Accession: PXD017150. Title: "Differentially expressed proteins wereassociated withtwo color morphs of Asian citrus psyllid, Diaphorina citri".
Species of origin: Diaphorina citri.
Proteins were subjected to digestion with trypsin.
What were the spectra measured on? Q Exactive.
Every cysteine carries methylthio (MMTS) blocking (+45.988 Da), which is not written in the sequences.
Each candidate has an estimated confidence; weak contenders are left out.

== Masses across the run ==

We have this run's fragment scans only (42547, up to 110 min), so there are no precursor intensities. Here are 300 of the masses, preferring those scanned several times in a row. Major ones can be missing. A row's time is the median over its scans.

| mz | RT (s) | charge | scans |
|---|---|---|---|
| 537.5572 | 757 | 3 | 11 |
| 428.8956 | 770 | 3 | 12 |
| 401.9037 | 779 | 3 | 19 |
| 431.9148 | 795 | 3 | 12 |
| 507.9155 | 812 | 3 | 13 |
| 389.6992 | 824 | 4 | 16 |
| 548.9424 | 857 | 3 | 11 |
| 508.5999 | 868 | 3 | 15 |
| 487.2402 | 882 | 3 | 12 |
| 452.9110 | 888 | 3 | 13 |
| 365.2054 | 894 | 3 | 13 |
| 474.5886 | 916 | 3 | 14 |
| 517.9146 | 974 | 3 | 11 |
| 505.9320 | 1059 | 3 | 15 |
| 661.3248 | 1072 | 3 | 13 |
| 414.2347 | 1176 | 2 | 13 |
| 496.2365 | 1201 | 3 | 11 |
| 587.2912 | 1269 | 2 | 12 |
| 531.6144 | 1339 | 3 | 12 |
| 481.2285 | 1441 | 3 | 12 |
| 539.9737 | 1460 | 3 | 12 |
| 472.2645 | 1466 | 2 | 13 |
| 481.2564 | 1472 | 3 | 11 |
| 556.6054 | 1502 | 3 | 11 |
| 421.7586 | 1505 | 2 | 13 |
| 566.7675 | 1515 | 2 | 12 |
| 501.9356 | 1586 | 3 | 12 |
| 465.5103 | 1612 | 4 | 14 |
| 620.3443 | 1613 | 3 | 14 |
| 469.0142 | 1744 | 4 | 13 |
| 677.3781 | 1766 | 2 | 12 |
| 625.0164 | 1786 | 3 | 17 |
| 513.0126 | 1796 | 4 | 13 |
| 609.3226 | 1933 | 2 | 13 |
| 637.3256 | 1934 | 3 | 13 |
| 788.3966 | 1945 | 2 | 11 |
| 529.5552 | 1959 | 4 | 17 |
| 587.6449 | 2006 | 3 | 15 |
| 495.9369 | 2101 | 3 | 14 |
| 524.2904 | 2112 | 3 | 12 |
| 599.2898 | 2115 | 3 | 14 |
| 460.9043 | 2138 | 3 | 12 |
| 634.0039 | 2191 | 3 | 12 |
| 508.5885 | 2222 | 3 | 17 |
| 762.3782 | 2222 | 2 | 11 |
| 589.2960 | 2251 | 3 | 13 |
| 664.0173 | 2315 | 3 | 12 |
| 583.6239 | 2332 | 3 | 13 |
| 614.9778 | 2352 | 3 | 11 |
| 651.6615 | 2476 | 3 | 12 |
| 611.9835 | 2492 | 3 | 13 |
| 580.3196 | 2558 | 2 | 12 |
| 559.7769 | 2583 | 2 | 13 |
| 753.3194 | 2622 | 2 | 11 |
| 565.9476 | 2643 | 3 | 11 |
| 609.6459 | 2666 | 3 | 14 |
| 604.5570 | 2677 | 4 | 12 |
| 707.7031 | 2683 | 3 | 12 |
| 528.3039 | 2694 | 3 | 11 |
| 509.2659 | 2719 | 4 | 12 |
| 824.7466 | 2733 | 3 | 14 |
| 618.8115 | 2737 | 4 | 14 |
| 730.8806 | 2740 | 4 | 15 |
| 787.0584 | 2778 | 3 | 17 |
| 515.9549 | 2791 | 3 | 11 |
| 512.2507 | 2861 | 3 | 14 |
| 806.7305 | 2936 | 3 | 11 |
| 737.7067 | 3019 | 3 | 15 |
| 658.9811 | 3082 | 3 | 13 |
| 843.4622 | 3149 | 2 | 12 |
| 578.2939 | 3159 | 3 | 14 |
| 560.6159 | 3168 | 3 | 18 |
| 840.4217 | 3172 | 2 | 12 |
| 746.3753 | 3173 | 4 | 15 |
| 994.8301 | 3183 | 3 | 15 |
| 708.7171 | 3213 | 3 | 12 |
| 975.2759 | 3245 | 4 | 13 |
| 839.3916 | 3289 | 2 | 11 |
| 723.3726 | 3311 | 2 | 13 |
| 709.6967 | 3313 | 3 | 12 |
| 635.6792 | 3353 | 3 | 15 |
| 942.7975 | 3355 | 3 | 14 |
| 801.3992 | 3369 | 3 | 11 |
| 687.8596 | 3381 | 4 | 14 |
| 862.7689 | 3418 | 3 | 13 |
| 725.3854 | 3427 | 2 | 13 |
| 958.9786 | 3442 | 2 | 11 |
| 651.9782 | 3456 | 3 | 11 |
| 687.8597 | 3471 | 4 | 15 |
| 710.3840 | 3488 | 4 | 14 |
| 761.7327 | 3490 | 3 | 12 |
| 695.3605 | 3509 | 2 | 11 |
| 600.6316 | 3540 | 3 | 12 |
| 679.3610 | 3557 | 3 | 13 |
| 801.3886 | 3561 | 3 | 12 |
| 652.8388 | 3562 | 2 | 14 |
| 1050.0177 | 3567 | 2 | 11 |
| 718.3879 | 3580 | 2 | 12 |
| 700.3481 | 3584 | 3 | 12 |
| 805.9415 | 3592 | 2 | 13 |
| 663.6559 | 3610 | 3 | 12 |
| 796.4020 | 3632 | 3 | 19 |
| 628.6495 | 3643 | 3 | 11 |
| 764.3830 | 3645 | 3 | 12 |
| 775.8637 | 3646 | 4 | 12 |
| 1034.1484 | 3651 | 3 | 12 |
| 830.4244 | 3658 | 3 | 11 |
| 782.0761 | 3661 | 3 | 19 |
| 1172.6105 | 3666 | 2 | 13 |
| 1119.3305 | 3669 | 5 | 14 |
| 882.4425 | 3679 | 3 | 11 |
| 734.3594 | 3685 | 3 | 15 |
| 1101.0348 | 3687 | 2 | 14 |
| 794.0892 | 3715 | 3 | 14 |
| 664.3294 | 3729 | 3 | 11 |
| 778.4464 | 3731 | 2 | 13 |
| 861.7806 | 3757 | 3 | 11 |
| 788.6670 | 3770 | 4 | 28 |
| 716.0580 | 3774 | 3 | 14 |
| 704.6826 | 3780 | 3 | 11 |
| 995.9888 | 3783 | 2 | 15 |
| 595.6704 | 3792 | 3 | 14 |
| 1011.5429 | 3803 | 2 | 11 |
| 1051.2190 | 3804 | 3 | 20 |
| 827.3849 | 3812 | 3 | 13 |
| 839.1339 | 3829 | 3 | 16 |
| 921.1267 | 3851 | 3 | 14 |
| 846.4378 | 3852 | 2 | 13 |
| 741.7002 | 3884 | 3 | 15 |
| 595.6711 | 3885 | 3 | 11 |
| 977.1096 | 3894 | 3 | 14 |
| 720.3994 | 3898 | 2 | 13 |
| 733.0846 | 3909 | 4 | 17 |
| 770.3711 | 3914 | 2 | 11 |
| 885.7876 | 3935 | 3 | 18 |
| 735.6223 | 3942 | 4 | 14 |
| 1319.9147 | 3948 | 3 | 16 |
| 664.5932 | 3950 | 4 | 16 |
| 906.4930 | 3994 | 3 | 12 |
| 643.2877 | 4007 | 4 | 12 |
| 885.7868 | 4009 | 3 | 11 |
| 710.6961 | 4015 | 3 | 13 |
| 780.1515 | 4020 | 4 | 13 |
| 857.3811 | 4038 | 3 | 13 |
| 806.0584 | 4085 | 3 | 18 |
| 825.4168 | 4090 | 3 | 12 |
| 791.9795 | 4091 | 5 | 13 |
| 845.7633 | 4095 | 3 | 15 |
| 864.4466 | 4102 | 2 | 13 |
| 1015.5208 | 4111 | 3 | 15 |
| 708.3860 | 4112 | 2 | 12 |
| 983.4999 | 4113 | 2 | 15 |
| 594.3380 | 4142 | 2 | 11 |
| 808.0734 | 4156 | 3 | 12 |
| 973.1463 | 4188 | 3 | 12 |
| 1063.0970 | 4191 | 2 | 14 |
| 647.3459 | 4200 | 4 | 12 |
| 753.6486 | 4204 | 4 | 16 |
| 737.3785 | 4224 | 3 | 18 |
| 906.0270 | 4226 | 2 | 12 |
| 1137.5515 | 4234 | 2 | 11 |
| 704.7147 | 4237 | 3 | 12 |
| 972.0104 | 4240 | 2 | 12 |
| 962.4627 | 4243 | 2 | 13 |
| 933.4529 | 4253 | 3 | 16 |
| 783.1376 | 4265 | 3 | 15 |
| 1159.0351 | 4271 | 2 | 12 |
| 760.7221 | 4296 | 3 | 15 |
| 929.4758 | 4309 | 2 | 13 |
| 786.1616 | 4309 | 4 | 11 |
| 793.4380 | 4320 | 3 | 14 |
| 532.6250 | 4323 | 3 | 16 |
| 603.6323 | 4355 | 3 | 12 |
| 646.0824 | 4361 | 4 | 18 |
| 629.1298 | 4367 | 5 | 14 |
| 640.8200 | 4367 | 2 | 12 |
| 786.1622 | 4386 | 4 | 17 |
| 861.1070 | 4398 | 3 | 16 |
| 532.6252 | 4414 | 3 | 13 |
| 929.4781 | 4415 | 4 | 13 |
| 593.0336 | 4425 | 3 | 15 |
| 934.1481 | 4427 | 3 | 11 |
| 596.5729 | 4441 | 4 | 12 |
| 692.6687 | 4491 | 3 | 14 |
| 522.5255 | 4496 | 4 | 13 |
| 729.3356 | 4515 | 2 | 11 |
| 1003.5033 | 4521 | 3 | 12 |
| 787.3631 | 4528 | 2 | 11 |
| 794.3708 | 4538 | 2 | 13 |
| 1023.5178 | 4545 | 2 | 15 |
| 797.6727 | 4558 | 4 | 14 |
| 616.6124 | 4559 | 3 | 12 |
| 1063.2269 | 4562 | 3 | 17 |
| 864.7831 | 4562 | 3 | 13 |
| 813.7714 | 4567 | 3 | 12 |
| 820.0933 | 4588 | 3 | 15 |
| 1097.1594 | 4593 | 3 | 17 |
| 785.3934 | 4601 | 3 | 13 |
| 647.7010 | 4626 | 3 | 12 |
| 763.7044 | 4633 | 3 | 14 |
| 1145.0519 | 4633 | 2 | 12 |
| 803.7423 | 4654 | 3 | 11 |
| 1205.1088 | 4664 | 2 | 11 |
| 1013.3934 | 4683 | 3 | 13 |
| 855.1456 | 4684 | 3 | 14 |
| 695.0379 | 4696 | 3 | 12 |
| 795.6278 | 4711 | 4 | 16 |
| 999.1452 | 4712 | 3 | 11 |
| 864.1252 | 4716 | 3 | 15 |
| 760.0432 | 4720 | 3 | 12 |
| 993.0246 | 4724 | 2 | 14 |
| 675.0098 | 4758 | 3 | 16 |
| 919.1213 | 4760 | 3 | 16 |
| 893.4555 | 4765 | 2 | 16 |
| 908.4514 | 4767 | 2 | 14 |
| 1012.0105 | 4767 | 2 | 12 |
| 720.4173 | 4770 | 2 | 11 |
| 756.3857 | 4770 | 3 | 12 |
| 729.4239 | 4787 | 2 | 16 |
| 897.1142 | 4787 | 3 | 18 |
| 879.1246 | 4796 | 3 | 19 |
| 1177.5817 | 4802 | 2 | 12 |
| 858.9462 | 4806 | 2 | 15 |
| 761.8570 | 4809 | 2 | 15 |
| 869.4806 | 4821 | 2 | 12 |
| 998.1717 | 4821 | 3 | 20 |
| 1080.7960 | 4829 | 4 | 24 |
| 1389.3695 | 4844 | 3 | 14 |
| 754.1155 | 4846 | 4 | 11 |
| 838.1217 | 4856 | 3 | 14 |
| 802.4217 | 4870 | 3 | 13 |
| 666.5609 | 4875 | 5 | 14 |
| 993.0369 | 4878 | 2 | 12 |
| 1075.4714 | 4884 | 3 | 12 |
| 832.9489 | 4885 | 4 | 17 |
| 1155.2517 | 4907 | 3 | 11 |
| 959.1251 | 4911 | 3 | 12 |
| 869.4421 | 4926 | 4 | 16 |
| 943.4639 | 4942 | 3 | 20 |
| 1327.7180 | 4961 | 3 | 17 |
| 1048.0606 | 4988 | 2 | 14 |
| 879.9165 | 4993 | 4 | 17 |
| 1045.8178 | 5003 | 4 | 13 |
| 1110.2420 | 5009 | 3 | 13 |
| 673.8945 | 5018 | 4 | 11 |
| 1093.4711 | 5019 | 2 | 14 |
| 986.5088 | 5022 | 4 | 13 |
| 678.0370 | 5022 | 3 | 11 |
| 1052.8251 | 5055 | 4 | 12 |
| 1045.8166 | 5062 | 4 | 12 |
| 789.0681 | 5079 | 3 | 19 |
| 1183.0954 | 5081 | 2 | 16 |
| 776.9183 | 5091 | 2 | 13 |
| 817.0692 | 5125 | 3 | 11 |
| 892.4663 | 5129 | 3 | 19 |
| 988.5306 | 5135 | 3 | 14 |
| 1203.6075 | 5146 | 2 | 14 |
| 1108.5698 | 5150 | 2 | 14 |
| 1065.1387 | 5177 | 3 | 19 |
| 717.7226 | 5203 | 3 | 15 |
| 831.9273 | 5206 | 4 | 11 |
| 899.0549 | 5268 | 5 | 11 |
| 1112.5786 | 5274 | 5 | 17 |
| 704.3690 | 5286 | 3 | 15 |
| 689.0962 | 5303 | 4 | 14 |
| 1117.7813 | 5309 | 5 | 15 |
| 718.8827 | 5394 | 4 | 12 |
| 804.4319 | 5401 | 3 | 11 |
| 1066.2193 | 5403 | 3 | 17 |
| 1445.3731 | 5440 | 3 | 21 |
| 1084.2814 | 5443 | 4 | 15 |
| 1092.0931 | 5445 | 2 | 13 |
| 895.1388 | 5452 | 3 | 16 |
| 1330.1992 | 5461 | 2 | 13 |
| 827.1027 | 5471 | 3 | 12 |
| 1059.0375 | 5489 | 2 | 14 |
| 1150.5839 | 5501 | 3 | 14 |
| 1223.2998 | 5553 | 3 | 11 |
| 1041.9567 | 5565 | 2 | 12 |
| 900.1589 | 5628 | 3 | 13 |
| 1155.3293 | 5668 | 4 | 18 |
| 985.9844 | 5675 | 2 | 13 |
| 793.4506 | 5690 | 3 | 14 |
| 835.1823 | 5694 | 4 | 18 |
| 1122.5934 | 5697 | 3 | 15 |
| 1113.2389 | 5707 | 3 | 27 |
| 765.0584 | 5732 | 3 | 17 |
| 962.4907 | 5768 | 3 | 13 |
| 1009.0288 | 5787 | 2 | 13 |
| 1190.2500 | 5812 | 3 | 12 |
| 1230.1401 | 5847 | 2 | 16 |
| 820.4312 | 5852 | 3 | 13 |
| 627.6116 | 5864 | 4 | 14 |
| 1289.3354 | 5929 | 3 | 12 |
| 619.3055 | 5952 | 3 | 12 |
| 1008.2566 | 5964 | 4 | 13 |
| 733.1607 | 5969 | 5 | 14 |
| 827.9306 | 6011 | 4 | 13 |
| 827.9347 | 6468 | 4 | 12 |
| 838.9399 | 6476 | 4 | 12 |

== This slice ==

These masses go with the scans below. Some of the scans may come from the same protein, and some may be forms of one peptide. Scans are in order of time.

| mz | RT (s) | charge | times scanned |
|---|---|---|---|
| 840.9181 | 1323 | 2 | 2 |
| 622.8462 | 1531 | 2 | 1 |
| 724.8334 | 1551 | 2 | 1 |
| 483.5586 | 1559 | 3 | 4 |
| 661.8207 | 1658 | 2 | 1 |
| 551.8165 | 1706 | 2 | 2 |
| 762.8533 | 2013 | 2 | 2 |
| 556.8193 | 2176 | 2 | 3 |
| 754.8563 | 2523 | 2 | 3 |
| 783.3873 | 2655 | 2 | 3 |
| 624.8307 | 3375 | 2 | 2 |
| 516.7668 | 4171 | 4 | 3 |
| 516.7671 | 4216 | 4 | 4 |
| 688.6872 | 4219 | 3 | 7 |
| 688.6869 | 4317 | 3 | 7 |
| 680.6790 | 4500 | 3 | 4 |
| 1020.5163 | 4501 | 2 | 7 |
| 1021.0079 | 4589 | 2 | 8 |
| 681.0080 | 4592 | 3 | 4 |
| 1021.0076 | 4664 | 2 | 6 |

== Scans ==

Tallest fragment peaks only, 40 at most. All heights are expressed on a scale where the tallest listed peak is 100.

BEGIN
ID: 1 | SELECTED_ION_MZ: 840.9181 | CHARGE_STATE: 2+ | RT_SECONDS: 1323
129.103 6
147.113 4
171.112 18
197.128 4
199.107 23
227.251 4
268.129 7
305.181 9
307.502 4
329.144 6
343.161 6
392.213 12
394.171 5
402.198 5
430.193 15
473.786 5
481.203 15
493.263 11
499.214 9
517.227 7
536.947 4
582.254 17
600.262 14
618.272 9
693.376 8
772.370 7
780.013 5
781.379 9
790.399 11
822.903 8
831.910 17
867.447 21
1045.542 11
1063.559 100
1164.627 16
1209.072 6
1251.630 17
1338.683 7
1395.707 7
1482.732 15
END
Fragment annotation: 129.103 y1-H2O, 147.113 y1, 171.112 a2, 197.128 PV internal, 199.107 b2, 268.129 b3-H2O, 305.181 y3, 329.144 PSGS internal, 343.161 b4, 392.213 y4, 402.198 a5, 430.193 b5, 493.263 y5, 499.214 b6-H2O, 517.227 b6, 600.262 b7-H2O, 618.272 b7, 693.376 y7, 781.379 y17-H2O^2+, 790.399 y17^2+, 831.910 prec-H2O^2+, 867.447 y9, 1045.542 y11-H2O, 1063.559 y11, 1164.627 y12, 1251.630 y13, 1338.683 y14, 1395.707 y15, 1482.732 y16
Best match: TPSGSSTPVSSSLTSGTK, probability 99%
Protein: Pre-mRNA-splicing factor cwc22-like isoform X2 (LOC103509848, A0A3Q0IUF1)

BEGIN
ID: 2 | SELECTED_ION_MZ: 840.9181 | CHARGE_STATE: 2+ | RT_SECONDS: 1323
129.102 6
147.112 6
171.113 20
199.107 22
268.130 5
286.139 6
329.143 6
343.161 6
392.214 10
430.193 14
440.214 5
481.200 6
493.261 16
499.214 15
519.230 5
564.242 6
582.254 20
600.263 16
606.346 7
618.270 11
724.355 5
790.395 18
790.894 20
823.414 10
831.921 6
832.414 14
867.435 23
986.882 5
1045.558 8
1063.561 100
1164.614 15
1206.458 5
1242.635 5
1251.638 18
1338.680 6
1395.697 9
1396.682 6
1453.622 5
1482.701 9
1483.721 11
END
Same precursor as scan 1 and at about the same time. Shared peaks include scan 1's y5, y9, y11, y12, y13, y14, y15 and y17^2+.
Fragment annotation: 129.102 y1-H2O, 147.112 y1, 171.113 a2, 199.107 b2, 268.130 b3-H2O, 286.139 b3, 329.143 PSGS internal, 343.161 b4, 392.214 y4, 430.193 b5, 493.261 y5, 499.214 b6-H2O, 600.263 b7-H2O, 606.346 y6, 618.270 b7, 790.395 y17^2+, 790.894 y17^2+ isotope, 831.921 prec-H2O^2+, 832.414 prec-NH3^2+, 867.435 y9, 1045.558 y11-H2O, 1063.561 y11, 1164.614 y12, 1251.638 y13, 1338.680 y14, 1395.697 y15
Best match: TPSGSSTPVSSSLTSGTK, probability 99%
Protein: Pre-mRNA-splicing factor cwc22-like isoform X2 (LOC103509848, A0A3Q0IUF1)

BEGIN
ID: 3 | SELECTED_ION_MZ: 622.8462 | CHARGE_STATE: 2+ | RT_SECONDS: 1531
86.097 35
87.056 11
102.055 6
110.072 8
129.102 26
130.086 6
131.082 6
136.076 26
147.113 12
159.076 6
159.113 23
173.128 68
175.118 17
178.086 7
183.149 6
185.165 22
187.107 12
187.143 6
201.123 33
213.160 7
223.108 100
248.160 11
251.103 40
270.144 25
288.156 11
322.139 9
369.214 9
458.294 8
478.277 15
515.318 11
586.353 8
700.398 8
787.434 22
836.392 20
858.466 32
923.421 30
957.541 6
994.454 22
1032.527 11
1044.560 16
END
Fragment annotation: 86.097 L/I immonium, 87.056 N immonium, 129.102 y1-H2O, 130.086 y1-NH3, 131.082 AS-CO internal, 147.113 y1, 159.076 AS internal, 159.113 SV-CO internal, 173.128 a2, 187.107 SV internal, 201.123 b2, 248.160 y2, 270.144 b3-H2O, 288.156 b3, 369.214 b4-H2O, 458.294 y4, 515.318 y5, 586.353 y6, 700.398 y7, 787.434 y8, 858.466 y9, 957.541 y10, 1044.560 y11
Best match: SLSVASNAGPITK, probability 99%
Protein: Pre-mRNA-splicing factor cwc22-like isoform X2 (LOC103509848, A0A3Q0IUF1)

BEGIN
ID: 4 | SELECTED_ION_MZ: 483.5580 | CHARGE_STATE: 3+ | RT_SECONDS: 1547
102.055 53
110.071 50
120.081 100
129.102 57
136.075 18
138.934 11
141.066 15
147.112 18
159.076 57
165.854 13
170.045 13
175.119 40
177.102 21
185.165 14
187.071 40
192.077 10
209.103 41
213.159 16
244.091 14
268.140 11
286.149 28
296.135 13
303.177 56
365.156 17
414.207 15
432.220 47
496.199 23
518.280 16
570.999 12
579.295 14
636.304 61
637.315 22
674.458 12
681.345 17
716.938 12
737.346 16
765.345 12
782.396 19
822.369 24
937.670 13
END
Fragment annotation: 102.055 E immonium, 110.071 H immonium, 120.081 F immonium, 159.076 GE-CO internal, 175.119 y1, 187.071 GE internal, 209.103 b2, 244.091 GEG internal, 268.140 a3, 286.149 y2-NH3, 296.135 b3, 303.177 y2, 365.156 b4-H2O, 414.207 y3-H2O, 432.220 y3, 496.199 b5-H2O, 579.295 y4, 636.304 y5, 765.345 y6, 822.369 y7
Best match: AHSSMLGEGFEQR, probability 99%
Protein: Phosphoglycerate kinase (LOC103510946, A0A1S3D5F9)

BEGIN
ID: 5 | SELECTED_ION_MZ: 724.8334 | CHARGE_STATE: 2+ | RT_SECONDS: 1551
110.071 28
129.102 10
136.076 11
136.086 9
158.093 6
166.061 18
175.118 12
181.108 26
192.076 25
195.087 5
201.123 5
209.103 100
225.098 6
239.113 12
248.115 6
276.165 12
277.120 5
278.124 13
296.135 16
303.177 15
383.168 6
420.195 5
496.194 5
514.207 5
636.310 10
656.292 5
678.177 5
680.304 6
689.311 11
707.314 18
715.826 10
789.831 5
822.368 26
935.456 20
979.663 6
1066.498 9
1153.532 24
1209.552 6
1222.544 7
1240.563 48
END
The same neutral mass as scan 4, at another charge and at about the same time. Recurring here: scan 4's b2, b3, y1, y2, y5 and y7.
Fragment annotation: 110.071 H immonium, 158.093 y1-NH3, 175.118 y1, 181.108 a2, 209.103 b2, 225.098 HS internal, 277.120 FE internal, 278.124 b3-H2O, 296.135 b3, 303.177 y2, 383.168 b4, 496.194 b5-H2O, 514.207 b5, 636.310 y5, 680.304 y12-H2O^2+, 689.311 y12^2+, 715.826 prec-H2O^2+, 822.368 y7, 935.456 y8, 1066.498 y9, 1153.532 y10, 1222.544 y11-H2O, 1240.563 y11
Best match: AHSSMLGEGFEQR, probability 99%
Protein: Phosphoglycerate kinase (LOC103510946, A0A1S3D5F9)

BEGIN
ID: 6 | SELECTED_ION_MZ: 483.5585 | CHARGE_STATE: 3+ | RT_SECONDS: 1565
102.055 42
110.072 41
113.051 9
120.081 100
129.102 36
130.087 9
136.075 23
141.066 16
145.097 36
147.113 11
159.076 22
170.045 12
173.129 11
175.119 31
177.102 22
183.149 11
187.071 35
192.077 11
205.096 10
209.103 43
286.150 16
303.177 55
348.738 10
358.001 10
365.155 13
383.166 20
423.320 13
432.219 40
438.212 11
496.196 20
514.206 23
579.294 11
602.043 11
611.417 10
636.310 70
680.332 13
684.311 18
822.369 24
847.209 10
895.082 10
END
The same neutral mass as scan 5, at another charge and at about the same time. Shared peaks include that scan's b2, b4, b5, y1, y2, y5 and y7.
Fragment annotation: 102.055 E immonium, 110.072 H immonium, 120.081 F immonium, 159.076 GE-CO internal, 175.119 y1, 177.102 GF-CO internal, 187.071 GE internal, 205.096 GF internal, 209.103 b2, 286.150 y2-NH3, 303.177 y2, 365.155 b4-H2O, 383.166 b4, 432.219 y3, 496.196 b5-H2O, 514.206 b5, 636.310 y5, 684.311 b7, 822.369 y7
Best match: AHSSMLGEGFEQR, probability 99%
Protein: Phosphoglycerate kinase (LOC103510946, A0A1S3D5F9)

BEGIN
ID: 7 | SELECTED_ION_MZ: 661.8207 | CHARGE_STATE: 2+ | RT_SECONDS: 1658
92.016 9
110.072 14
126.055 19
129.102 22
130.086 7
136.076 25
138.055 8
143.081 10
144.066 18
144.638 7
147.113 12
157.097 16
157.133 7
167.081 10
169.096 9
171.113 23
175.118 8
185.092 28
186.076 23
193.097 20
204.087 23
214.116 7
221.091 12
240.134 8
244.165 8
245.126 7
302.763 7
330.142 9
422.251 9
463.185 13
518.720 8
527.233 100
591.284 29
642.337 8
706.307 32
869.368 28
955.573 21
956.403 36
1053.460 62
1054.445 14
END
Fragment annotation: 129.102 GV-CO internal, 136.076 Y immonium, 157.097 GV internal, 167.081 PS-H2O internal, 171.113 b2, 175.118 y1, 185.092 PS internal, 245.126 y2-NH3, 330.142 GNSA internal, 463.185 PSYN[Deamidated] internal, 518.720 y10-NH3^2+, 527.233 y10^2+, 591.284 y6, 706.307 y7, 869.368 y8, 956.403 y9, 1053.460 y10
Best match: LGVPSYN[Deamidated]GNSASR, probability 99%
Protein: Pre-mRNA-splicing factor cwc22-like isoform X2 (LOC103509848, A0A3Q0IUF1)

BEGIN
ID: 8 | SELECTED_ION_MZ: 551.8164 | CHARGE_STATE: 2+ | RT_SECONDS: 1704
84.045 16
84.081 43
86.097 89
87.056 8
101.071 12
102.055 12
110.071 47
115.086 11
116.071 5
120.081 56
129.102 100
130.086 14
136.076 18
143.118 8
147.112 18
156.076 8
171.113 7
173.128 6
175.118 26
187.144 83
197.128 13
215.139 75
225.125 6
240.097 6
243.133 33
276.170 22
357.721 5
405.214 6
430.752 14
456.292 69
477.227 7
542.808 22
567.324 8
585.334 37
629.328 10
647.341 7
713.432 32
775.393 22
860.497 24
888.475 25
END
Fragment annotation: 84.045 E-H2O immonium, 84.081 K-NH3 immonium, 86.097 L/I immonium, 102.055 a1, 120.081 F immonium, 175.118 y1, 215.139 a2, 225.125 b2-H2O, 243.133 b2, 276.170 FK internal, 405.214 FKE internal, 430.752 y7^2+, 456.292 y4, 542.808 prec-H2O^2+, 567.324 y5-H2O, 585.334 y5, 629.328 b5-H2O, 647.341 b5, 713.432 y6, 860.497 y7
Best match: ELFKEPIAR, probability 99%
Protein: Phosphoglycerate kinase (LOC103510946, A0A1S3D5F9)

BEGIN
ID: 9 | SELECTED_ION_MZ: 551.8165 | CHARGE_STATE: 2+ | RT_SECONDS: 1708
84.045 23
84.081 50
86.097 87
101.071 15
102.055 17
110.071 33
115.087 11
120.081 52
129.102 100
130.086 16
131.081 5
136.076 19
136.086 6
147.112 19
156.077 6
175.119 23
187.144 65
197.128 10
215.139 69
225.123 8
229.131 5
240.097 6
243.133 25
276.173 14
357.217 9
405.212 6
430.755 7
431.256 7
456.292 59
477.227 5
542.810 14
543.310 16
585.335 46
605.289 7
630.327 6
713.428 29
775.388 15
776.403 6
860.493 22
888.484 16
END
Same precursor as scan 8 and at about the same time. Shared peaks include scan 8's b2, y1, y4, y5, y6, y7 and y7^2+.
Fragment annotation: 84.045 E-H2O immonium, 84.081 K-NH3 immonium, 86.097 L/I immonium, 102.055 a1, 120.081 F immonium, 175.119 y1, 215.139 a2, 225.123 b2-H2O, 229.131 y2-NH3, 243.133 b2, 276.173 FK internal, 357.217 y6^2+, 405.212 FKE internal, 430.755 y7^2+, 431.256 y7^2+ isotope, 456.292 y4, 542.810 prec-H2O^2+, 543.310 prec-H2O^2+ isotope, 585.335 y5, 713.428 y6, 860.493 y7
Best match: ELFKEPIAR, probability 99%
Protein: Phosphoglycerate kinase (LOC103510946, A0A1S3D5F9)

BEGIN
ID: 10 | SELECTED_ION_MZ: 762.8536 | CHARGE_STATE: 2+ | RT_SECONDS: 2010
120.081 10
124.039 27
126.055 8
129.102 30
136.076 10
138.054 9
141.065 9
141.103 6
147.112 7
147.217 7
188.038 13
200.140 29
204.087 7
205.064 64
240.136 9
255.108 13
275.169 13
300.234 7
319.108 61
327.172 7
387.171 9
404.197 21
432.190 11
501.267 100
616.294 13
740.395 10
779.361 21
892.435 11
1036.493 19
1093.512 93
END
Fragment annotation: 129.102 y1-H2O, 136.076 Y immonium, 141.065 b2-CH4SO, 147.112 y1, 200.140 y2-H2O, 205.064 b2, 255.108 b3-CH4SO, 275.169 y3, 319.108 b3, 404.197 a4, 432.190 b4, 501.267 y5, 616.294 y6, 779.361 y7, 892.435 y8, 1036.493 y10, 1093.512 y11
Best match: GM[Oxidation]NIGGSLYDPEGAK, probability 99%
Protein: Phosphoglycerate kinase (LOC103510946, A0A1S3D5F9)

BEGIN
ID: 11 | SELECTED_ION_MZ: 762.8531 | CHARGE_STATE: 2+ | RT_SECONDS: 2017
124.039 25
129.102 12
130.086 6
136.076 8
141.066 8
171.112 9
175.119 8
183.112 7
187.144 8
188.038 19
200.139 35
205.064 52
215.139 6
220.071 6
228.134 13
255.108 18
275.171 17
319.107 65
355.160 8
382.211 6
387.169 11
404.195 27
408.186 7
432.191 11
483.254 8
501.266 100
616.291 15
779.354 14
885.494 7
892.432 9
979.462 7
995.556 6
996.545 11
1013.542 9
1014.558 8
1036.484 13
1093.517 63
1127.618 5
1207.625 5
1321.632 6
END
Same precursor as scan 10 and at about the same time. The peaks in common include that scan's b4, y3, y5, y6, y7, y8, y10 and y11.
Fragment annotation: 129.102 y1-H2O, 130.086 y1-NH3, 136.076 Y immonium, 141.066 b2-CH4SO, 171.112 IG internal, 200.139 y2-H2O, 205.064 b2, 228.134 NI internal, 255.108 b3-CH4SO, 275.171 y3, 319.107 b3, 355.160 PEGA internal, 404.195 a4, 432.191 b4, 483.254 y5-H2O, 501.266 y5, 616.291 y6, 779.354 y7, 892.432 y8, 979.462 y9, 1036.484 y10, 1093.517 y11
Best match: GM[Oxidation]NIGGSLYDPEGAK, probability 99%
Protein: Phosphoglycerate kinase (LOC103510946, A0A1S3D5F9)

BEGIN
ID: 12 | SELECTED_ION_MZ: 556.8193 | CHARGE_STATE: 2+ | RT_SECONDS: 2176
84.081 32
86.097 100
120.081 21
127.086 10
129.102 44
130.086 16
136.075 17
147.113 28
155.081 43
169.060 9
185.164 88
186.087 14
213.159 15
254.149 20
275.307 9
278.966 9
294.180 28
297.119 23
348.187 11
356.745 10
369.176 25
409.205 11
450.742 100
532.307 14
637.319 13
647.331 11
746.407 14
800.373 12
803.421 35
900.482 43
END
Fragment annotation: 84.081 K-NH3 immonium, 86.097 L/I immonium, 127.086 PG-CO internal, 129.102 y1-H2O, 130.086 y1-NH3, 147.113 y1, 155.081 PG internal, 185.164 a2, 213.159 b2, 254.149 PGV internal, 348.187 y3, 369.176 PGVD internal, 450.742 y9^2+, 532.307 y5, 647.331 y6, 746.407 y7, 803.421 y8, 900.482 y9
Best match: VLPGVDALSNK, probability 99%
Protein: Phosphoglycerate kinase (LOC103510946, A0A1S3D5F9)

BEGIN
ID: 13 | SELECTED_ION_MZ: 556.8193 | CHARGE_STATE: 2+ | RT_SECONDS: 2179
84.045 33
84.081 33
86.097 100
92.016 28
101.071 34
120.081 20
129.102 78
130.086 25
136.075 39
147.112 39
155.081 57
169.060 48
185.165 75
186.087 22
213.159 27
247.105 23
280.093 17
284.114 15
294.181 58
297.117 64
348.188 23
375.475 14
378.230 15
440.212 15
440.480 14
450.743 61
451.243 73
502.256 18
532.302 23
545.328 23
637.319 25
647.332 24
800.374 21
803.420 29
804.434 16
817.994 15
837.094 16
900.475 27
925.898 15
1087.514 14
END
Same precursor as scan 12 and at about the same time. The peaks in common include that scan's b2, y1, y3, y5, y6, y8, y9 and y9^2+.
Fragment annotation: 84.081 K-NH3 immonium, 86.097 L/I immonium, 129.102 y1-H2O, 130.086 y1-NH3, 147.112 y1, 185.165 a2, 213.159 b2, 348.188 y3, 440.212 PGVDA internal, 450.743 y9^2+, 532.302 y5, 647.332 y6, 803.420 y8, 900.475 y9
Best match: VLPGVDALSNK, probability 99%
Protein: Phosphoglycerate kinase (LOC103510946, A0A1S3D5F9)

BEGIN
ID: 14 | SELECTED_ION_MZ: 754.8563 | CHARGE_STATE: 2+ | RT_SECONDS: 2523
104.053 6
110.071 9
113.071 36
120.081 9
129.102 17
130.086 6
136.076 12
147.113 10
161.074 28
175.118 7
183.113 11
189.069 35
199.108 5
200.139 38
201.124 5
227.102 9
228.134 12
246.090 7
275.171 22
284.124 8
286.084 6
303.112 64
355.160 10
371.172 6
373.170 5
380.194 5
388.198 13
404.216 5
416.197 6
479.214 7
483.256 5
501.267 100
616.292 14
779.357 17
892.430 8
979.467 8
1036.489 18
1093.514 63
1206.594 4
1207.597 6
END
Relative to scan 11, the neutral mass is about 15.99 Da lighter. Shared peaks include that scan's y3, y5, y6, y7, y8, y9, y10 and y11. Moved by the same mass: that scan's b2 to 189.069, b3 to 303.112, b4 to 416.197.
Fragment annotation: 104.053 M immonium, 129.102 y1-H2O, 130.086 y1-NH3, 136.076 Y immonium, 147.113 y1, 161.074 a2, 189.069 b2, 199.108 PE-CO internal, 200.139 y2-H2O, 201.124 y2-NH3, 227.102 PE internal, 228.134 NI internal, 246.090 MN internal, 275.171 y3, 284.124 PEG internal, 286.084 b3-NH3, 303.112 b3, 355.160 PEGA internal, 388.198 a4, 404.216 y4, 416.197 b4, 479.214 SLYD internal, 483.256 y5-H2O, 501.267 y5, 616.292 y6, 779.357 y7, 892.430 y8, 979.467 y9, 1036.489 y10, 1093.514 y11, 1206.594 y12, 1207.597 y12 isotope
Best match: GMNIGGSLYDPEGAK, probability 99%
Protein: Phosphoglycerate kinase (LOC103510946, A0A1S3D5F9)

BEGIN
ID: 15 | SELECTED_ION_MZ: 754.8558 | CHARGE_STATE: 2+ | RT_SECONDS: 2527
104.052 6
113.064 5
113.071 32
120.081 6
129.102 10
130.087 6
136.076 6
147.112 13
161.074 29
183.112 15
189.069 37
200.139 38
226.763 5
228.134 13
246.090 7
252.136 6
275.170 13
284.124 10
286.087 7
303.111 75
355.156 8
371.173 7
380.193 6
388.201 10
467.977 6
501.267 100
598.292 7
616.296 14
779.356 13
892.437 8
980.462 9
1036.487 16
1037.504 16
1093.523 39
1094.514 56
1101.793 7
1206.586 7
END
Same precursor as scan 14 and at about the same time. Recurring here: that scan's y3, y5, y6, y7, y8, y10, y11 and y12.
Fragment annotation: 104.052 M immonium, 129.102 y1-H2O, 130.087 y1-NH3, 136.076 Y immonium, 147.112 y1, 161.074 a2, 189.069 b2, 200.139 y2-H2O, 228.134 NI internal, 246.090 MN internal, 275.170 y3, 284.124 PEG internal, 286.087 b3-NH3, 303.111 b3, 501.267 y5, 598.292 y6-H2O, 616.296 y6, 779.356 y7, 892.437 y8, 1036.487 y10, 1093.523 y11, 1206.586 y12
Best match: GMNIGGSLYDPEGAK, probability 99%
Protein: Phosphoglycerate kinase (LOC103510946, A0A1S3D5F9)

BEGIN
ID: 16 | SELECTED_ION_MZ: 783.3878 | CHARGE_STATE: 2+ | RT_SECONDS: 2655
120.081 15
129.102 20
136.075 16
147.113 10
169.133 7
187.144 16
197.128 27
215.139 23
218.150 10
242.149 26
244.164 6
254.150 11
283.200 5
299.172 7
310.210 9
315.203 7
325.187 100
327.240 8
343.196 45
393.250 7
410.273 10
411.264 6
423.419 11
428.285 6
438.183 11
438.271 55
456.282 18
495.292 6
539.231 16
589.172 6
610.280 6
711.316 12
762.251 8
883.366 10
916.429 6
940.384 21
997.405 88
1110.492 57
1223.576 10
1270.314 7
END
Fragment annotation: 129.102 y1-H2O, 147.113 y1, 187.144 IT-CO internal, 197.128 IT-H2O internal, 215.139 IT internal, 218.150 y2, 242.149 b3, 315.203 a4, 325.187 b4-H2O, 343.196 b4, 428.285 a5, 438.183 y4, 438.271 b5-H2O, 456.282 b5, 539.231 y5, 711.316 y7, 883.366 y9, 940.384 y10, 997.405 y11, 1110.492 y12, 1223.576 y13
Best match: GAITIIGGGDTATCAAK, probability 99%
Protein: Phosphoglycerate kinase (LOC103510946, A0A1S3D5F9)

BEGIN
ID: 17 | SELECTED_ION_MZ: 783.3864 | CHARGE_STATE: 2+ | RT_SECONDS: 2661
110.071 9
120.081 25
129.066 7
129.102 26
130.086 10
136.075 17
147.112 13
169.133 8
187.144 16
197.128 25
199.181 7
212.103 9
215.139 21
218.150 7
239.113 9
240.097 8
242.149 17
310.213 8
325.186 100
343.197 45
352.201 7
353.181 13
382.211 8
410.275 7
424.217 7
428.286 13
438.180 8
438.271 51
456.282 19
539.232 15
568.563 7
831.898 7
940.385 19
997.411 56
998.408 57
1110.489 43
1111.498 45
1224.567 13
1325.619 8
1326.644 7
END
Same precursor as scan 16 and at about the same time. The peaks in common include scan 16's b5, y1, y2, y4, y5, y10, y11 and y12.
Fragment annotation: 129.066 b2, 129.102 y1-H2O, 130.086 y1-NH3, 147.112 y1, 187.144 IT-CO internal, 197.128 IT-H2O internal, 215.139 IT internal, 218.150 y2, 242.149 b3, 325.186 b4-H2O, 343.197 b4, 428.286 a5, 438.180 y4, 438.271 b5-H2O, 456.282 b5, 539.232 y5, 940.385 y10, 997.411 y11, 998.408 y11 isotope, 1110.489 y12, 1111.498 y12 isotope
Best match: GAITIIGGGDTATCAAK, probability 99%
Protein: Phosphoglycerate kinase (LOC103510946, A0A1S3D5F9)

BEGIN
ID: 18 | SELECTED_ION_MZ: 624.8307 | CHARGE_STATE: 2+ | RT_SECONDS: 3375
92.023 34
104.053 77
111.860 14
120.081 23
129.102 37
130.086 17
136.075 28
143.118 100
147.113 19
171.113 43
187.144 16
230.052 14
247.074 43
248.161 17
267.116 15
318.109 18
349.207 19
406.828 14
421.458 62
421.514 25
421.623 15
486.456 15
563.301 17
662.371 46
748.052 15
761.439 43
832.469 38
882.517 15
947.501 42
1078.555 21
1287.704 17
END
Fragment annotation: 104.053 M immonium, 129.102 y1-H2O, 130.086 y1-NH3, 143.118 a2, 147.113 y1, 171.113 b2, 247.074 MD internal, 248.161 y2, 318.109 MDA internal, 349.207 y3, 563.301 y5, 662.371 y6, 761.439 y7, 832.469 y8, 947.501 y9, 1078.555 y10
Best match: GIMDAVVDVTTK, probability 99%
Protein: Phosphoglycerate kinase (LOC103510946, A0A1S3D5F9)

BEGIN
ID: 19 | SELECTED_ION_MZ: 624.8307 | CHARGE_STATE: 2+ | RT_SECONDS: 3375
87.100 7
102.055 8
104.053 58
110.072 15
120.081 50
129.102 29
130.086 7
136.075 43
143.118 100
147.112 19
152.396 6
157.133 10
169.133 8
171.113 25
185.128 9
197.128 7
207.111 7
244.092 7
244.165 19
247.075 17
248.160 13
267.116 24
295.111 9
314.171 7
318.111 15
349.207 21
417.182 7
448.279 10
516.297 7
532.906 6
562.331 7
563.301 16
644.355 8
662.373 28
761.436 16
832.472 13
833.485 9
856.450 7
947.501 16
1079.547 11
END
The same precursor as scan 18 and at about the same time. Shared peaks include that scan's y1, y2, y3, y5, y6, y7, y8 and y9.
Fragment annotation: 104.053 M immonium, 129.102 y1-H2O, 130.086 y1-NH3, 143.118 a2, 147.112 y1, 171.113 b2, 247.075 MD internal, 248.160 y2, 314.171 VVD internal, 318.111 MDA internal, 349.207 y3, 417.182 b4, 448.279 y4, 563.301 y5, 644.355 y6-H2O, 662.373 y6, 761.436 y7, 832.472 y8, 947.501 y9
Best match: GIMDAVVDVTTK, probability 99%
Protein: Phosphoglycerate kinase (LOC103510946, A0A1S3D5F9)

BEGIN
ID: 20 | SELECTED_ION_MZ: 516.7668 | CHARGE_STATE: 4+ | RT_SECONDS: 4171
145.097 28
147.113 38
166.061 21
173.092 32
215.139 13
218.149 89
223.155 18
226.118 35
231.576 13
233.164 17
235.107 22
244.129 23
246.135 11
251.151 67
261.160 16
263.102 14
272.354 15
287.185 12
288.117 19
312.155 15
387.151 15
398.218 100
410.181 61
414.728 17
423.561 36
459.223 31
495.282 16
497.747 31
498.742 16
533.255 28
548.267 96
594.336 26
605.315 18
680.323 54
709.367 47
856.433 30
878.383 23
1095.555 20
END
Fragment annotation: 145.097 TA-CO internal, 147.113 y1, 173.092 TA internal, 215.139 IT internal, 218.149 y2, 223.155 a2, 233.164 FI-CO internal, 235.107 DF-CO internal, 244.129 DK internal, 251.151 b2, 261.160 FI internal, 263.102 DF internal, 288.117 TAD internal, 312.155 PVD internal, 387.151 AEDA internal, 398.218 b3, 459.223 FPVD internal, 497.747 y9^2+, 533.255 y5, 548.267 y10^2+, 594.336 b5, 605.315 y16^3+, 680.323 y6, 709.367 b6, 856.433 b7
Best match: LHFPVDFITADKFAEDAK, probability 99%
Protein: Phosphoglycerate kinase (LOC103510946, A0A1S3D5F9)

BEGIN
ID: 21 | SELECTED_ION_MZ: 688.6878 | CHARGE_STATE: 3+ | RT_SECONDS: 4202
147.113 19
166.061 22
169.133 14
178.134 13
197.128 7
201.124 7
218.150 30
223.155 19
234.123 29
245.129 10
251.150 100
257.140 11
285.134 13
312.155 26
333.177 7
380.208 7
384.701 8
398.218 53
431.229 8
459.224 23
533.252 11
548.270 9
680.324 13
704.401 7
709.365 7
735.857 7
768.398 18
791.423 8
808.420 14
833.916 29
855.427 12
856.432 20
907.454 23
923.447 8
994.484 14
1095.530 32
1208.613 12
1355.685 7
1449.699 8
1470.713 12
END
The same neutral mass as scan 20, at another charge. Recurring here: that scan's b3, b6, b7, y1, y2, y5, y6 and y10^2+.
Fragment annotation: 147.113 y1, 169.133 PV-CO internal, 197.128 PV internal, 201.124 y2-NH3, 218.150 y2, 223.155 a2, 245.129 FP internal, 251.150 b2, 257.140 HF-CO internal, 285.134 HF internal, 312.155 PVD internal, 333.177 y3, 380.208 b3-H2O, 398.218 b3, 459.224 FPVD internal, 533.252 y5, 548.270 y10^2+, 680.324 y6, 709.365 b6, 735.857 y13^2+, 808.420 y7, 833.916 y15^2+, 856.432 b7, 907.454 y16^2+, 923.447 y8, 994.484 y9, 1095.530 y10, 1208.613 y11, 1355.685 y12, 1470.713 y13
Best match: LHFPVDFITADKFAEDAK, probability 99%
Protein: Phosphoglycerate kinase (LOC103510946, A0A1S3D5F9)

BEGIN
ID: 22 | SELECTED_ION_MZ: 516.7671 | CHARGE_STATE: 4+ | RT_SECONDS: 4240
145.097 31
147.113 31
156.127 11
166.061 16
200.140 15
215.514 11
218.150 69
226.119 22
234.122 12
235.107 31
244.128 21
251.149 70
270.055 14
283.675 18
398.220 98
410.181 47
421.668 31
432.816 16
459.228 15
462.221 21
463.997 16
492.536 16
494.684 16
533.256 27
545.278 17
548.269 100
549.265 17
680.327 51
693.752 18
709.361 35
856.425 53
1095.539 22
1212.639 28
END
Same precursor as scan 20. Shared peaks include that scan's b3, b6, b7, y1, y2, y5, y6 and y10^2+.
Fragment annotation: 147.113 y1, 200.140 y2-H2O, 218.150 y2, 244.128 DK internal, 251.149 b2, 398.220 b3, 462.221 y4, 533.256 y5, 548.269 y10^2+, 680.327 y6, 709.361 b6, 856.425 b7, 1095.539 y10
Best match: LHFPVDFITADKFAEDAK, probability 99%
Protein: Phosphoglycerate kinase (LOC103510946, A0A1S3D5F9)

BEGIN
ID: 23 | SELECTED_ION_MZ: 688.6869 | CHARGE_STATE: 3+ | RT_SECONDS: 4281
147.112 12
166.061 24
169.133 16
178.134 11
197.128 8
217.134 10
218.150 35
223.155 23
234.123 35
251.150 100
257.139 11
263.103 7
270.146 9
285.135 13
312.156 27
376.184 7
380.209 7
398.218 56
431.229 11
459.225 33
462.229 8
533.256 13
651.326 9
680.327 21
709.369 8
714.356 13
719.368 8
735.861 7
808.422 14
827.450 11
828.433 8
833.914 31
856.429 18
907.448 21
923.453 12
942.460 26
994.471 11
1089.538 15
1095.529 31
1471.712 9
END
Same neutral mass as scan 22, in a different charge state. Recurring here: that scan's b3, b6, b7, y1, y2, y5, y6 and y10.
Fragment annotation: 147.112 y1, 169.133 PV-CO internal, 197.128 PV internal, 218.150 y2, 223.155 a2, 251.150 b2, 257.139 HF-CO internal, 263.103 DF internal, 285.135 HF internal, 312.156 PVD internal, 376.184 DFI internal, 380.209 b3-H2O, 398.218 b3, 459.225 FPVD internal, 462.229 y8^2+, 533.256 y5, 680.327 y6, 709.369 b6, 735.861 y13^2+, 808.422 y7, 833.914 y15^2+, 856.429 b7, 907.448 y16^2+, 923.453 y8, 994.471 y9, 1095.529 y10
Best match: LHFPVDFITADKFAEDAK, probability 99%
Protein: Phosphoglycerate kinase (LOC103510946, A0A1S3D5F9)

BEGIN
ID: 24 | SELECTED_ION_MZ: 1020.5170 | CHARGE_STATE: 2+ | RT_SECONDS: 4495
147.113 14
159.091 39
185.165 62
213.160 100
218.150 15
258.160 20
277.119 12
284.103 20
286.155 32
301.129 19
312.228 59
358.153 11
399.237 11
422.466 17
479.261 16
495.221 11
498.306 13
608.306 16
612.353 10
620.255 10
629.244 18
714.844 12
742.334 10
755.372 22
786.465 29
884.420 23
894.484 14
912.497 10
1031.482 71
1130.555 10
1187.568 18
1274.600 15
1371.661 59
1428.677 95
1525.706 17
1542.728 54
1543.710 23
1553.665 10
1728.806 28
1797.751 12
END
Fragment annotation: 147.113 y1, 159.091 W immonium, 185.165 a2, 213.160 b2, 218.150 y2, 258.160 VW-CO internal, 277.119 FE internal, 286.155 VW internal, 301.129 WN internal, 312.228 b3, 358.153 WNG internal, 399.237 IVW internal, 479.261 y4, 498.306 b4, 608.306 y5, 612.353 b5, 714.844 y13^2+, 755.372 y6, 884.420 y7, 1031.482 y8, 1130.555 y9, 1187.568 y10, 1274.600 y11, 1371.661 y12, 1428.677 y13, 1525.706 y14-NH3, 1542.728 y14, 1728.806 y15
Best match: VIVWNGPSGVFEFENFAK, probability 99%
Protein: Phosphoglycerate kinase (LOC103510946, A0A1S3D5F9)

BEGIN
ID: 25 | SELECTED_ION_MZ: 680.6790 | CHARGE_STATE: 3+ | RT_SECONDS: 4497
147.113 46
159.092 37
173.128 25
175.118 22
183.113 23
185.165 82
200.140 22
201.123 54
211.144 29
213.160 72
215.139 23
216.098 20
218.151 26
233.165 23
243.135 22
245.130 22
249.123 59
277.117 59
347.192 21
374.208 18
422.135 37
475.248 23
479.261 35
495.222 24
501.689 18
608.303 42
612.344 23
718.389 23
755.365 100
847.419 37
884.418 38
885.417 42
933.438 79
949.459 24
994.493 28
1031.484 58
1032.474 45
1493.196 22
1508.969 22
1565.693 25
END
The same neutral mass as scan 24, in a different charge state and at about the same time. The peaks in common include scan 24's b5, y1, y2, y4, y5, y6, y7 and y8.
Fragment annotation: 147.113 y1, 159.092 W immonium, 183.113 y3^2+, 185.165 a2, 200.140 y2-H2O, 201.123 y2-NH3, 213.160 b2, 218.151 y2, 249.123 FE-CO internal, 277.117 FE internal, 479.261 y4, 608.303 y5, 612.344 b5, 755.365 y6, 884.418 y7, 885.417 y7 isotope, 1031.484 y8
Best match: VIVWNGPSGVFEFENFAK, probability 99%
Protein: Phosphoglycerate kinase (LOC103510946, A0A1S3D5F9)

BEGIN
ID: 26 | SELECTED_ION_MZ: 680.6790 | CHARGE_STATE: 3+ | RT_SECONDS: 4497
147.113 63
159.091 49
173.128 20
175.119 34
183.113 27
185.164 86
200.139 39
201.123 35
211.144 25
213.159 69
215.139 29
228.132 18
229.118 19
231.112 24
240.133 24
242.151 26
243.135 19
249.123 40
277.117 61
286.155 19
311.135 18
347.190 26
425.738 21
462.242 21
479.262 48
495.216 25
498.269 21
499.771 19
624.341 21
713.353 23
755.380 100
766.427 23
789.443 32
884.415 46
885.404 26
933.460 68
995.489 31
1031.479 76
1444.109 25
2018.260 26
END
The same precursor as scan 25 and at about the same time. The peaks in common include scan 25's b2, y1, y3^2+, y4, y6, y7 and y8.
Fragment annotation: 147.113 y1, 159.091 W immonium, 183.113 y3^2+, 185.164 a2, 200.139 y2-H2O, 201.123 y2-NH3, 213.159 b2, 240.133 y4^2+, 249.123 FE-CO internal, 277.117 FE internal, 286.155 VW internal, 462.242 y4-NH3, 479.262 y4, 755.380 y6, 766.427 b7, 884.415 y7, 1031.479 y8
Best match: VIVWNGPSGVFEFENFAK, probability 90%
Protein: Phosphoglycerate kinase (LOC103510946, A0A1S3D5F9)

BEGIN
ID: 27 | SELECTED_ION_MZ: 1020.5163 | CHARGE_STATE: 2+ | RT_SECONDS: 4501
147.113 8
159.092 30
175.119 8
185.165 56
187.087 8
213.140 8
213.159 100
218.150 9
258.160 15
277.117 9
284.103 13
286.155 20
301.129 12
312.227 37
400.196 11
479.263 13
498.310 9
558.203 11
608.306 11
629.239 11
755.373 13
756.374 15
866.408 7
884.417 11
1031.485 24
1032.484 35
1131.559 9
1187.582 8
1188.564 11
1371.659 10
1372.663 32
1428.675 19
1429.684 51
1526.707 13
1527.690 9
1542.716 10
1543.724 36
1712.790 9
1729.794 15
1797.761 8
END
The same precursor as scan 24 and at about the same time. Recurring here: scan 24's y5, y6, y7, y8, y10, y12, y13 and y14.
Fragment annotation: 147.113 y1, 159.092 W immonium, 185.165 a2, 213.159 b2, 218.150 y2, 258.160 VW-CO internal, 277.117 FE internal, 286.155 VW internal, 301.129 WN internal, 312.227 b3, 400.196 VWN internal, 479.263 y4, 498.310 b4, 608.306 y5, 755.373 y6, 866.408 y7-H2O, 884.417 y7, 1031.485 y8, 1187.582 y10, 1371.659 y12, 1428.675 y13, 1542.716 y14
Best match: VIVWNGPSGVFEFENFAK, probability 99%
Protein: Phosphoglycerate kinase (LOC103510946, A0A1S3D5F9)

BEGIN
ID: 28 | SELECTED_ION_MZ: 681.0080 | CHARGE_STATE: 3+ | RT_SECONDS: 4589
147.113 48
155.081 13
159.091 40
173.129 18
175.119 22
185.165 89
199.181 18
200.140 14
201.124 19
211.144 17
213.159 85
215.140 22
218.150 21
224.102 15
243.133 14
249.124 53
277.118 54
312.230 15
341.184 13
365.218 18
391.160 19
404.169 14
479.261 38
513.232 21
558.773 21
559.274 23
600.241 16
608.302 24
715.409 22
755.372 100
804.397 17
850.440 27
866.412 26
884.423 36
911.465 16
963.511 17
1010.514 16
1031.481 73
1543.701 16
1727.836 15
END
Relative to scan 24, the neutral mass is about 0.98 Da heavier. The peaks in common include that scan's b3, y1, y2, y4, y5, y6, y7 and y8. Shifted by that mass: scan 24's y14 to 1543.701.
Fragment annotation: 147.113 y1, 155.081 GP internal, 159.091 W immonium, 185.165 a2, 200.140 y2-H2O, 201.124 y2-NH3, 213.159 b2, 218.150 y2, 249.124 FE-CO internal, 277.118 FE internal, 312.230 b3, 341.184 PSGV internal, 365.218 y3, 391.160 FEN internal, 479.261 y4, 608.302 y5, 755.372 y6, 866.412 y7-H2O, 884.423 y7, 911.465 b9, 1031.481 y8, 1543.701 y14
Best match: VIVWN[Deamidated]GPSGVFEFENFAK, probability 95%
Protein: Phosphoglycerate kinase (LOC103510946, A0A1S3D5F9)

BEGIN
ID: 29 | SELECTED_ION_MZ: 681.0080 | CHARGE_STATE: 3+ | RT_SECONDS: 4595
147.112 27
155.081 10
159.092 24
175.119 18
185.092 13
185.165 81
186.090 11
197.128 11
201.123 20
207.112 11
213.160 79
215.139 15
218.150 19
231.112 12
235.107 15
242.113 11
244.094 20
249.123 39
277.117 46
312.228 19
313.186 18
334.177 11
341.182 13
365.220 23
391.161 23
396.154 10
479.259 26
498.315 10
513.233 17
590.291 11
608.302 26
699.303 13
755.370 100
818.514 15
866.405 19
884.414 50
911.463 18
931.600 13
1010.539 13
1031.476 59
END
The same precursor as scan 28 and at about the same time. Recurring here: scan 28's y1, y2, y3, y4, y5, y6, y7 and y8.
Fragment annotation: 147.112 y1, 155.081 GP internal, 159.092 W immonium, 185.092 PS internal, 185.165 a2, 201.123 y2-NH3, 213.160 b2, 218.150 y2, 242.113 GPS internal, 244.094 EN internal, 249.123 FE-CO internal, 277.117 FE internal, 312.228 b3, 341.182 PSGV internal, 365.220 y3, 391.161 FEN internal, 479.259 y4, 590.291 y5-H2O, 608.302 y5, 755.370 y6, 866.405 y7-H2O, 884.414 y7, 911.463 b9, 1010.539 b10, 1031.476 y8
Best match: VIVWN[Deamidated]GPSGVFEFENFAK, probability 90%
Protein: Phosphoglycerate kinase (LOC103510946, A0A1S3D5F9)

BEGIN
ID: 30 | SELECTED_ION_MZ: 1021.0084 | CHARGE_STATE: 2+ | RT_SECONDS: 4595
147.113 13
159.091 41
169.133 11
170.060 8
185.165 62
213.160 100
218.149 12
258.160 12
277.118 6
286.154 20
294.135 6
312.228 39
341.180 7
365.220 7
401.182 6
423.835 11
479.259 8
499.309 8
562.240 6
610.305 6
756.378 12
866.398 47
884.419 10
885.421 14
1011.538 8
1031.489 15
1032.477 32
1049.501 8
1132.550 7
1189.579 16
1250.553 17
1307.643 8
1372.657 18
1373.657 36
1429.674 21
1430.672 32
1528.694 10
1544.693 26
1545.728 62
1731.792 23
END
Fragment annotation: nothing assigned
Best match: no reliable match

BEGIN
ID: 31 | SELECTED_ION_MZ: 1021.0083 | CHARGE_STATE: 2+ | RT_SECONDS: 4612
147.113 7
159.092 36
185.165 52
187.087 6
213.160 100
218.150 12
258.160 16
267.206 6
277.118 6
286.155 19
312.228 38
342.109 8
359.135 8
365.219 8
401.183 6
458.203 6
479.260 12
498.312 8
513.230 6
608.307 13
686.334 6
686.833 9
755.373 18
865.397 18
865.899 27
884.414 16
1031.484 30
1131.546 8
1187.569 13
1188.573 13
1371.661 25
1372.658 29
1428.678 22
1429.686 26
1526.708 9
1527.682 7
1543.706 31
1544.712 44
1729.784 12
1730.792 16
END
Same neutral mass as scan 28, at another charge and at about the same time. The peaks in common include that scan's y2, y3, y4, y5, y6, y7, y8 and y14.
Fragment annotation: 147.113 y1, 159.092 W immonium, 185.165 a2, 213.160 b2, 218.150 y2, 258.160 VW-CO internal, 277.118 FE internal, 286.155 VW internal, 312.228 b3, 359.135 WN[Deamidated]G internal, 365.219 y3, 401.183 VWN[Deamidated] internal, 458.203 VWN[Deamidated]G internal, 479.260 y4, 498.312 b4, 608.307 y5, 686.334 y12^2+, 686.833 y12^2+ isotope, 755.373 y6, 865.397 y15^2+, 865.899 y15^2+ isotope, 884.414 y7, 1031.484 y8, 1187.569 y10, 1188.573 y10 isotope, 1371.661 y12, 1372.658 y12 isotope, 1428.678 y13, 1429.686 y13 isotope, 1543.706 y14, 1544.712 y14 isotope, 1729.784 y15, 1730.792 y15 isotope
Best match: VIVWN[Deamidated]GPSGVFEFENFAK, probability 99%
Protein: Phosphoglycerate kinase (LOC103510946, A0A1S3D5F9)

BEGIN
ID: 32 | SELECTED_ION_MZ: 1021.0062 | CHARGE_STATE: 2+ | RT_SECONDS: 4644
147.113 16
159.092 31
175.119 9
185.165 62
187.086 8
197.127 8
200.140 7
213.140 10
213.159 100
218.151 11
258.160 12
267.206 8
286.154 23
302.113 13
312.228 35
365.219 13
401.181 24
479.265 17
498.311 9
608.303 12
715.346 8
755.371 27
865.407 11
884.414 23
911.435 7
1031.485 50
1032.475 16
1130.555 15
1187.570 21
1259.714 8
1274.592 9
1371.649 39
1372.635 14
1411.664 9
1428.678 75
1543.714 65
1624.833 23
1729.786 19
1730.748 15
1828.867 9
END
Same precursor as scan 31. Shared peaks include that scan's y7, y8, y10, y12, y13, y14, y15 and y15^2+.
Fragment annotation: 147.113 y1, 159.092 W immonium, 185.165 a2, 200.140 y2-H2O, 213.159 b2, 218.151 y2, 258.160 VW-CO internal, 286.154 VW internal, 302.113 WN[Deamidated] internal, 312.228 b3, 365.219 y3, 401.181 VWN[Deamidated] internal, 479.265 y4, 498.311 b4, 608.303 y5, 755.371 y6, 865.407 y15^2+, 884.414 y7, 1031.485 y8, 1130.555 y9, 1187.570 y10, 1274.592 y11, 1371.649 y12, 1411.664 y13-NH3, 1428.678 y13, 1543.714 y14, 1729.786 y15, 1828.867 y16
Best match: VIVWN[Deamidated]GPSGVFEFENFAK, probability 99%
Protein: Phosphoglycerate kinase (LOC103510946, A0A1S3D5F9)

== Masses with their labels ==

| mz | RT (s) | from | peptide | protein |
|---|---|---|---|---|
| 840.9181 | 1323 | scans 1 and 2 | TPSGSSTPVSSSLTSGTK | Pre-mRNA-splicing factor cwc22-like isoform X2 (A0A3Q0IUF1) |
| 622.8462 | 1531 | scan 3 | SLSVASNAGPITK | Pre-mRNA-splicing factor cwc22-like isoform X2 (A0A3Q0IUF1) |
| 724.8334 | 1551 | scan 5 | AHSSMLGEGFEQR | Phosphoglycerate kinase (A0A1S3D5F9) |
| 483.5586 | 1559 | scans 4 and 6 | AHSSMLGEGFEQR | Phosphoglycerate kinase (A0A1S3D5F9) |
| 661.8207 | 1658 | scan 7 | LGVPSYN[Deamidated]GNSASR | Pre-mRNA-splicing factor cwc22-like isoform X2 (A0A3Q0IUF1) |
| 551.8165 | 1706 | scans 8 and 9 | ELFKEPIAR | Phosphoglycerate kinase (A0A1S3D5F9) |
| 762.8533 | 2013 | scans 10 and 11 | GM[Oxidation]NIGGSLYDPEGAK | Phosphoglycerate kinase (A0A1S3D5F9) |
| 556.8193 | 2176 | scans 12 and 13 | VLPGVDALSNK | Phosphoglycerate kinase (A0A1S3D5F9) |
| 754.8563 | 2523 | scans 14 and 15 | GMNIGGSLYDPEGAK | Phosphoglycerate kinase (A0A1S3D5F9) |
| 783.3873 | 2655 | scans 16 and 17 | GAITIIGGGDTATCAAK | Phosphoglycerate kinase (A0A1S3D5F9) |
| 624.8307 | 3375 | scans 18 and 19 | GIMDAVVDVTTK | Phosphoglycerate kinase (A0A1S3D5F9) |
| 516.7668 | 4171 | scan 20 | LHFPVDFITADKFAEDAK | Phosphoglycerate kinase (A0A1S3D5F9) |
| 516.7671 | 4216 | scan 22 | LHFPVDFITADKFAEDAK | Phosphoglycerate kinase (A0A1S3D5F9) |
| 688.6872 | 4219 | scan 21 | LHFPVDFITADKFAEDAK | Phosphoglycerate kinase (A0A1S3D5F9) |
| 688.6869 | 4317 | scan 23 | LHFPVDFITADKFAEDAK | Phosphoglycerate kinase (A0A1S3D5F9) |
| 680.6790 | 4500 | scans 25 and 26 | VIVWNGPSGVFEFENFAK | Phosphoglycerate kinase (A0A1S3D5F9) |
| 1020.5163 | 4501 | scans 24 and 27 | VIVWNGPSGVFEFENFAK | Phosphoglycerate kinase (A0A1S3D5F9) |
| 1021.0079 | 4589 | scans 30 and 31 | VIVWN[Deamidated]GPSGVFEFENFAK | Phosphoglycerate kinase (A0A1S3D5F9) |
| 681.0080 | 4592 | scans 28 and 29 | VIVWN[Deamidated]GPSGVFEFENFAK | Phosphoglycerate kinase (A0A1S3D5F9) |
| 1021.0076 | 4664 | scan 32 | VIVWN[Deamidated]GPSGVFEFENFAK | Phosphoglycerate kinase (A0A1S3D5F9) |

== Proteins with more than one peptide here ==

- Scans 1, 2, 3 and 7: 3 peptides of Pre-mRNA-splicing factor cwc22-like isoform X2 (LOC103509848, A0A3Q0IUF1). These scans cover residues 17-29, 145-157 and 209-226 of its 256 residues.
- Scans 4, 5, 6, 8, 9, 10, 11, 12, 13, 14, 15, 16, 17, 18, 19, 20, 21, 22, 23, 24, 25, 26, 27, 28, 29, 31 and 32: 8 peptides of Phosphoglycerate kinase (LOC103510946, A0A1S3D5F9). These scans cover residues 170-182, 248-262, 278-295, 320-328, 331-348, 352-380 and 405-415 of its 415 residues.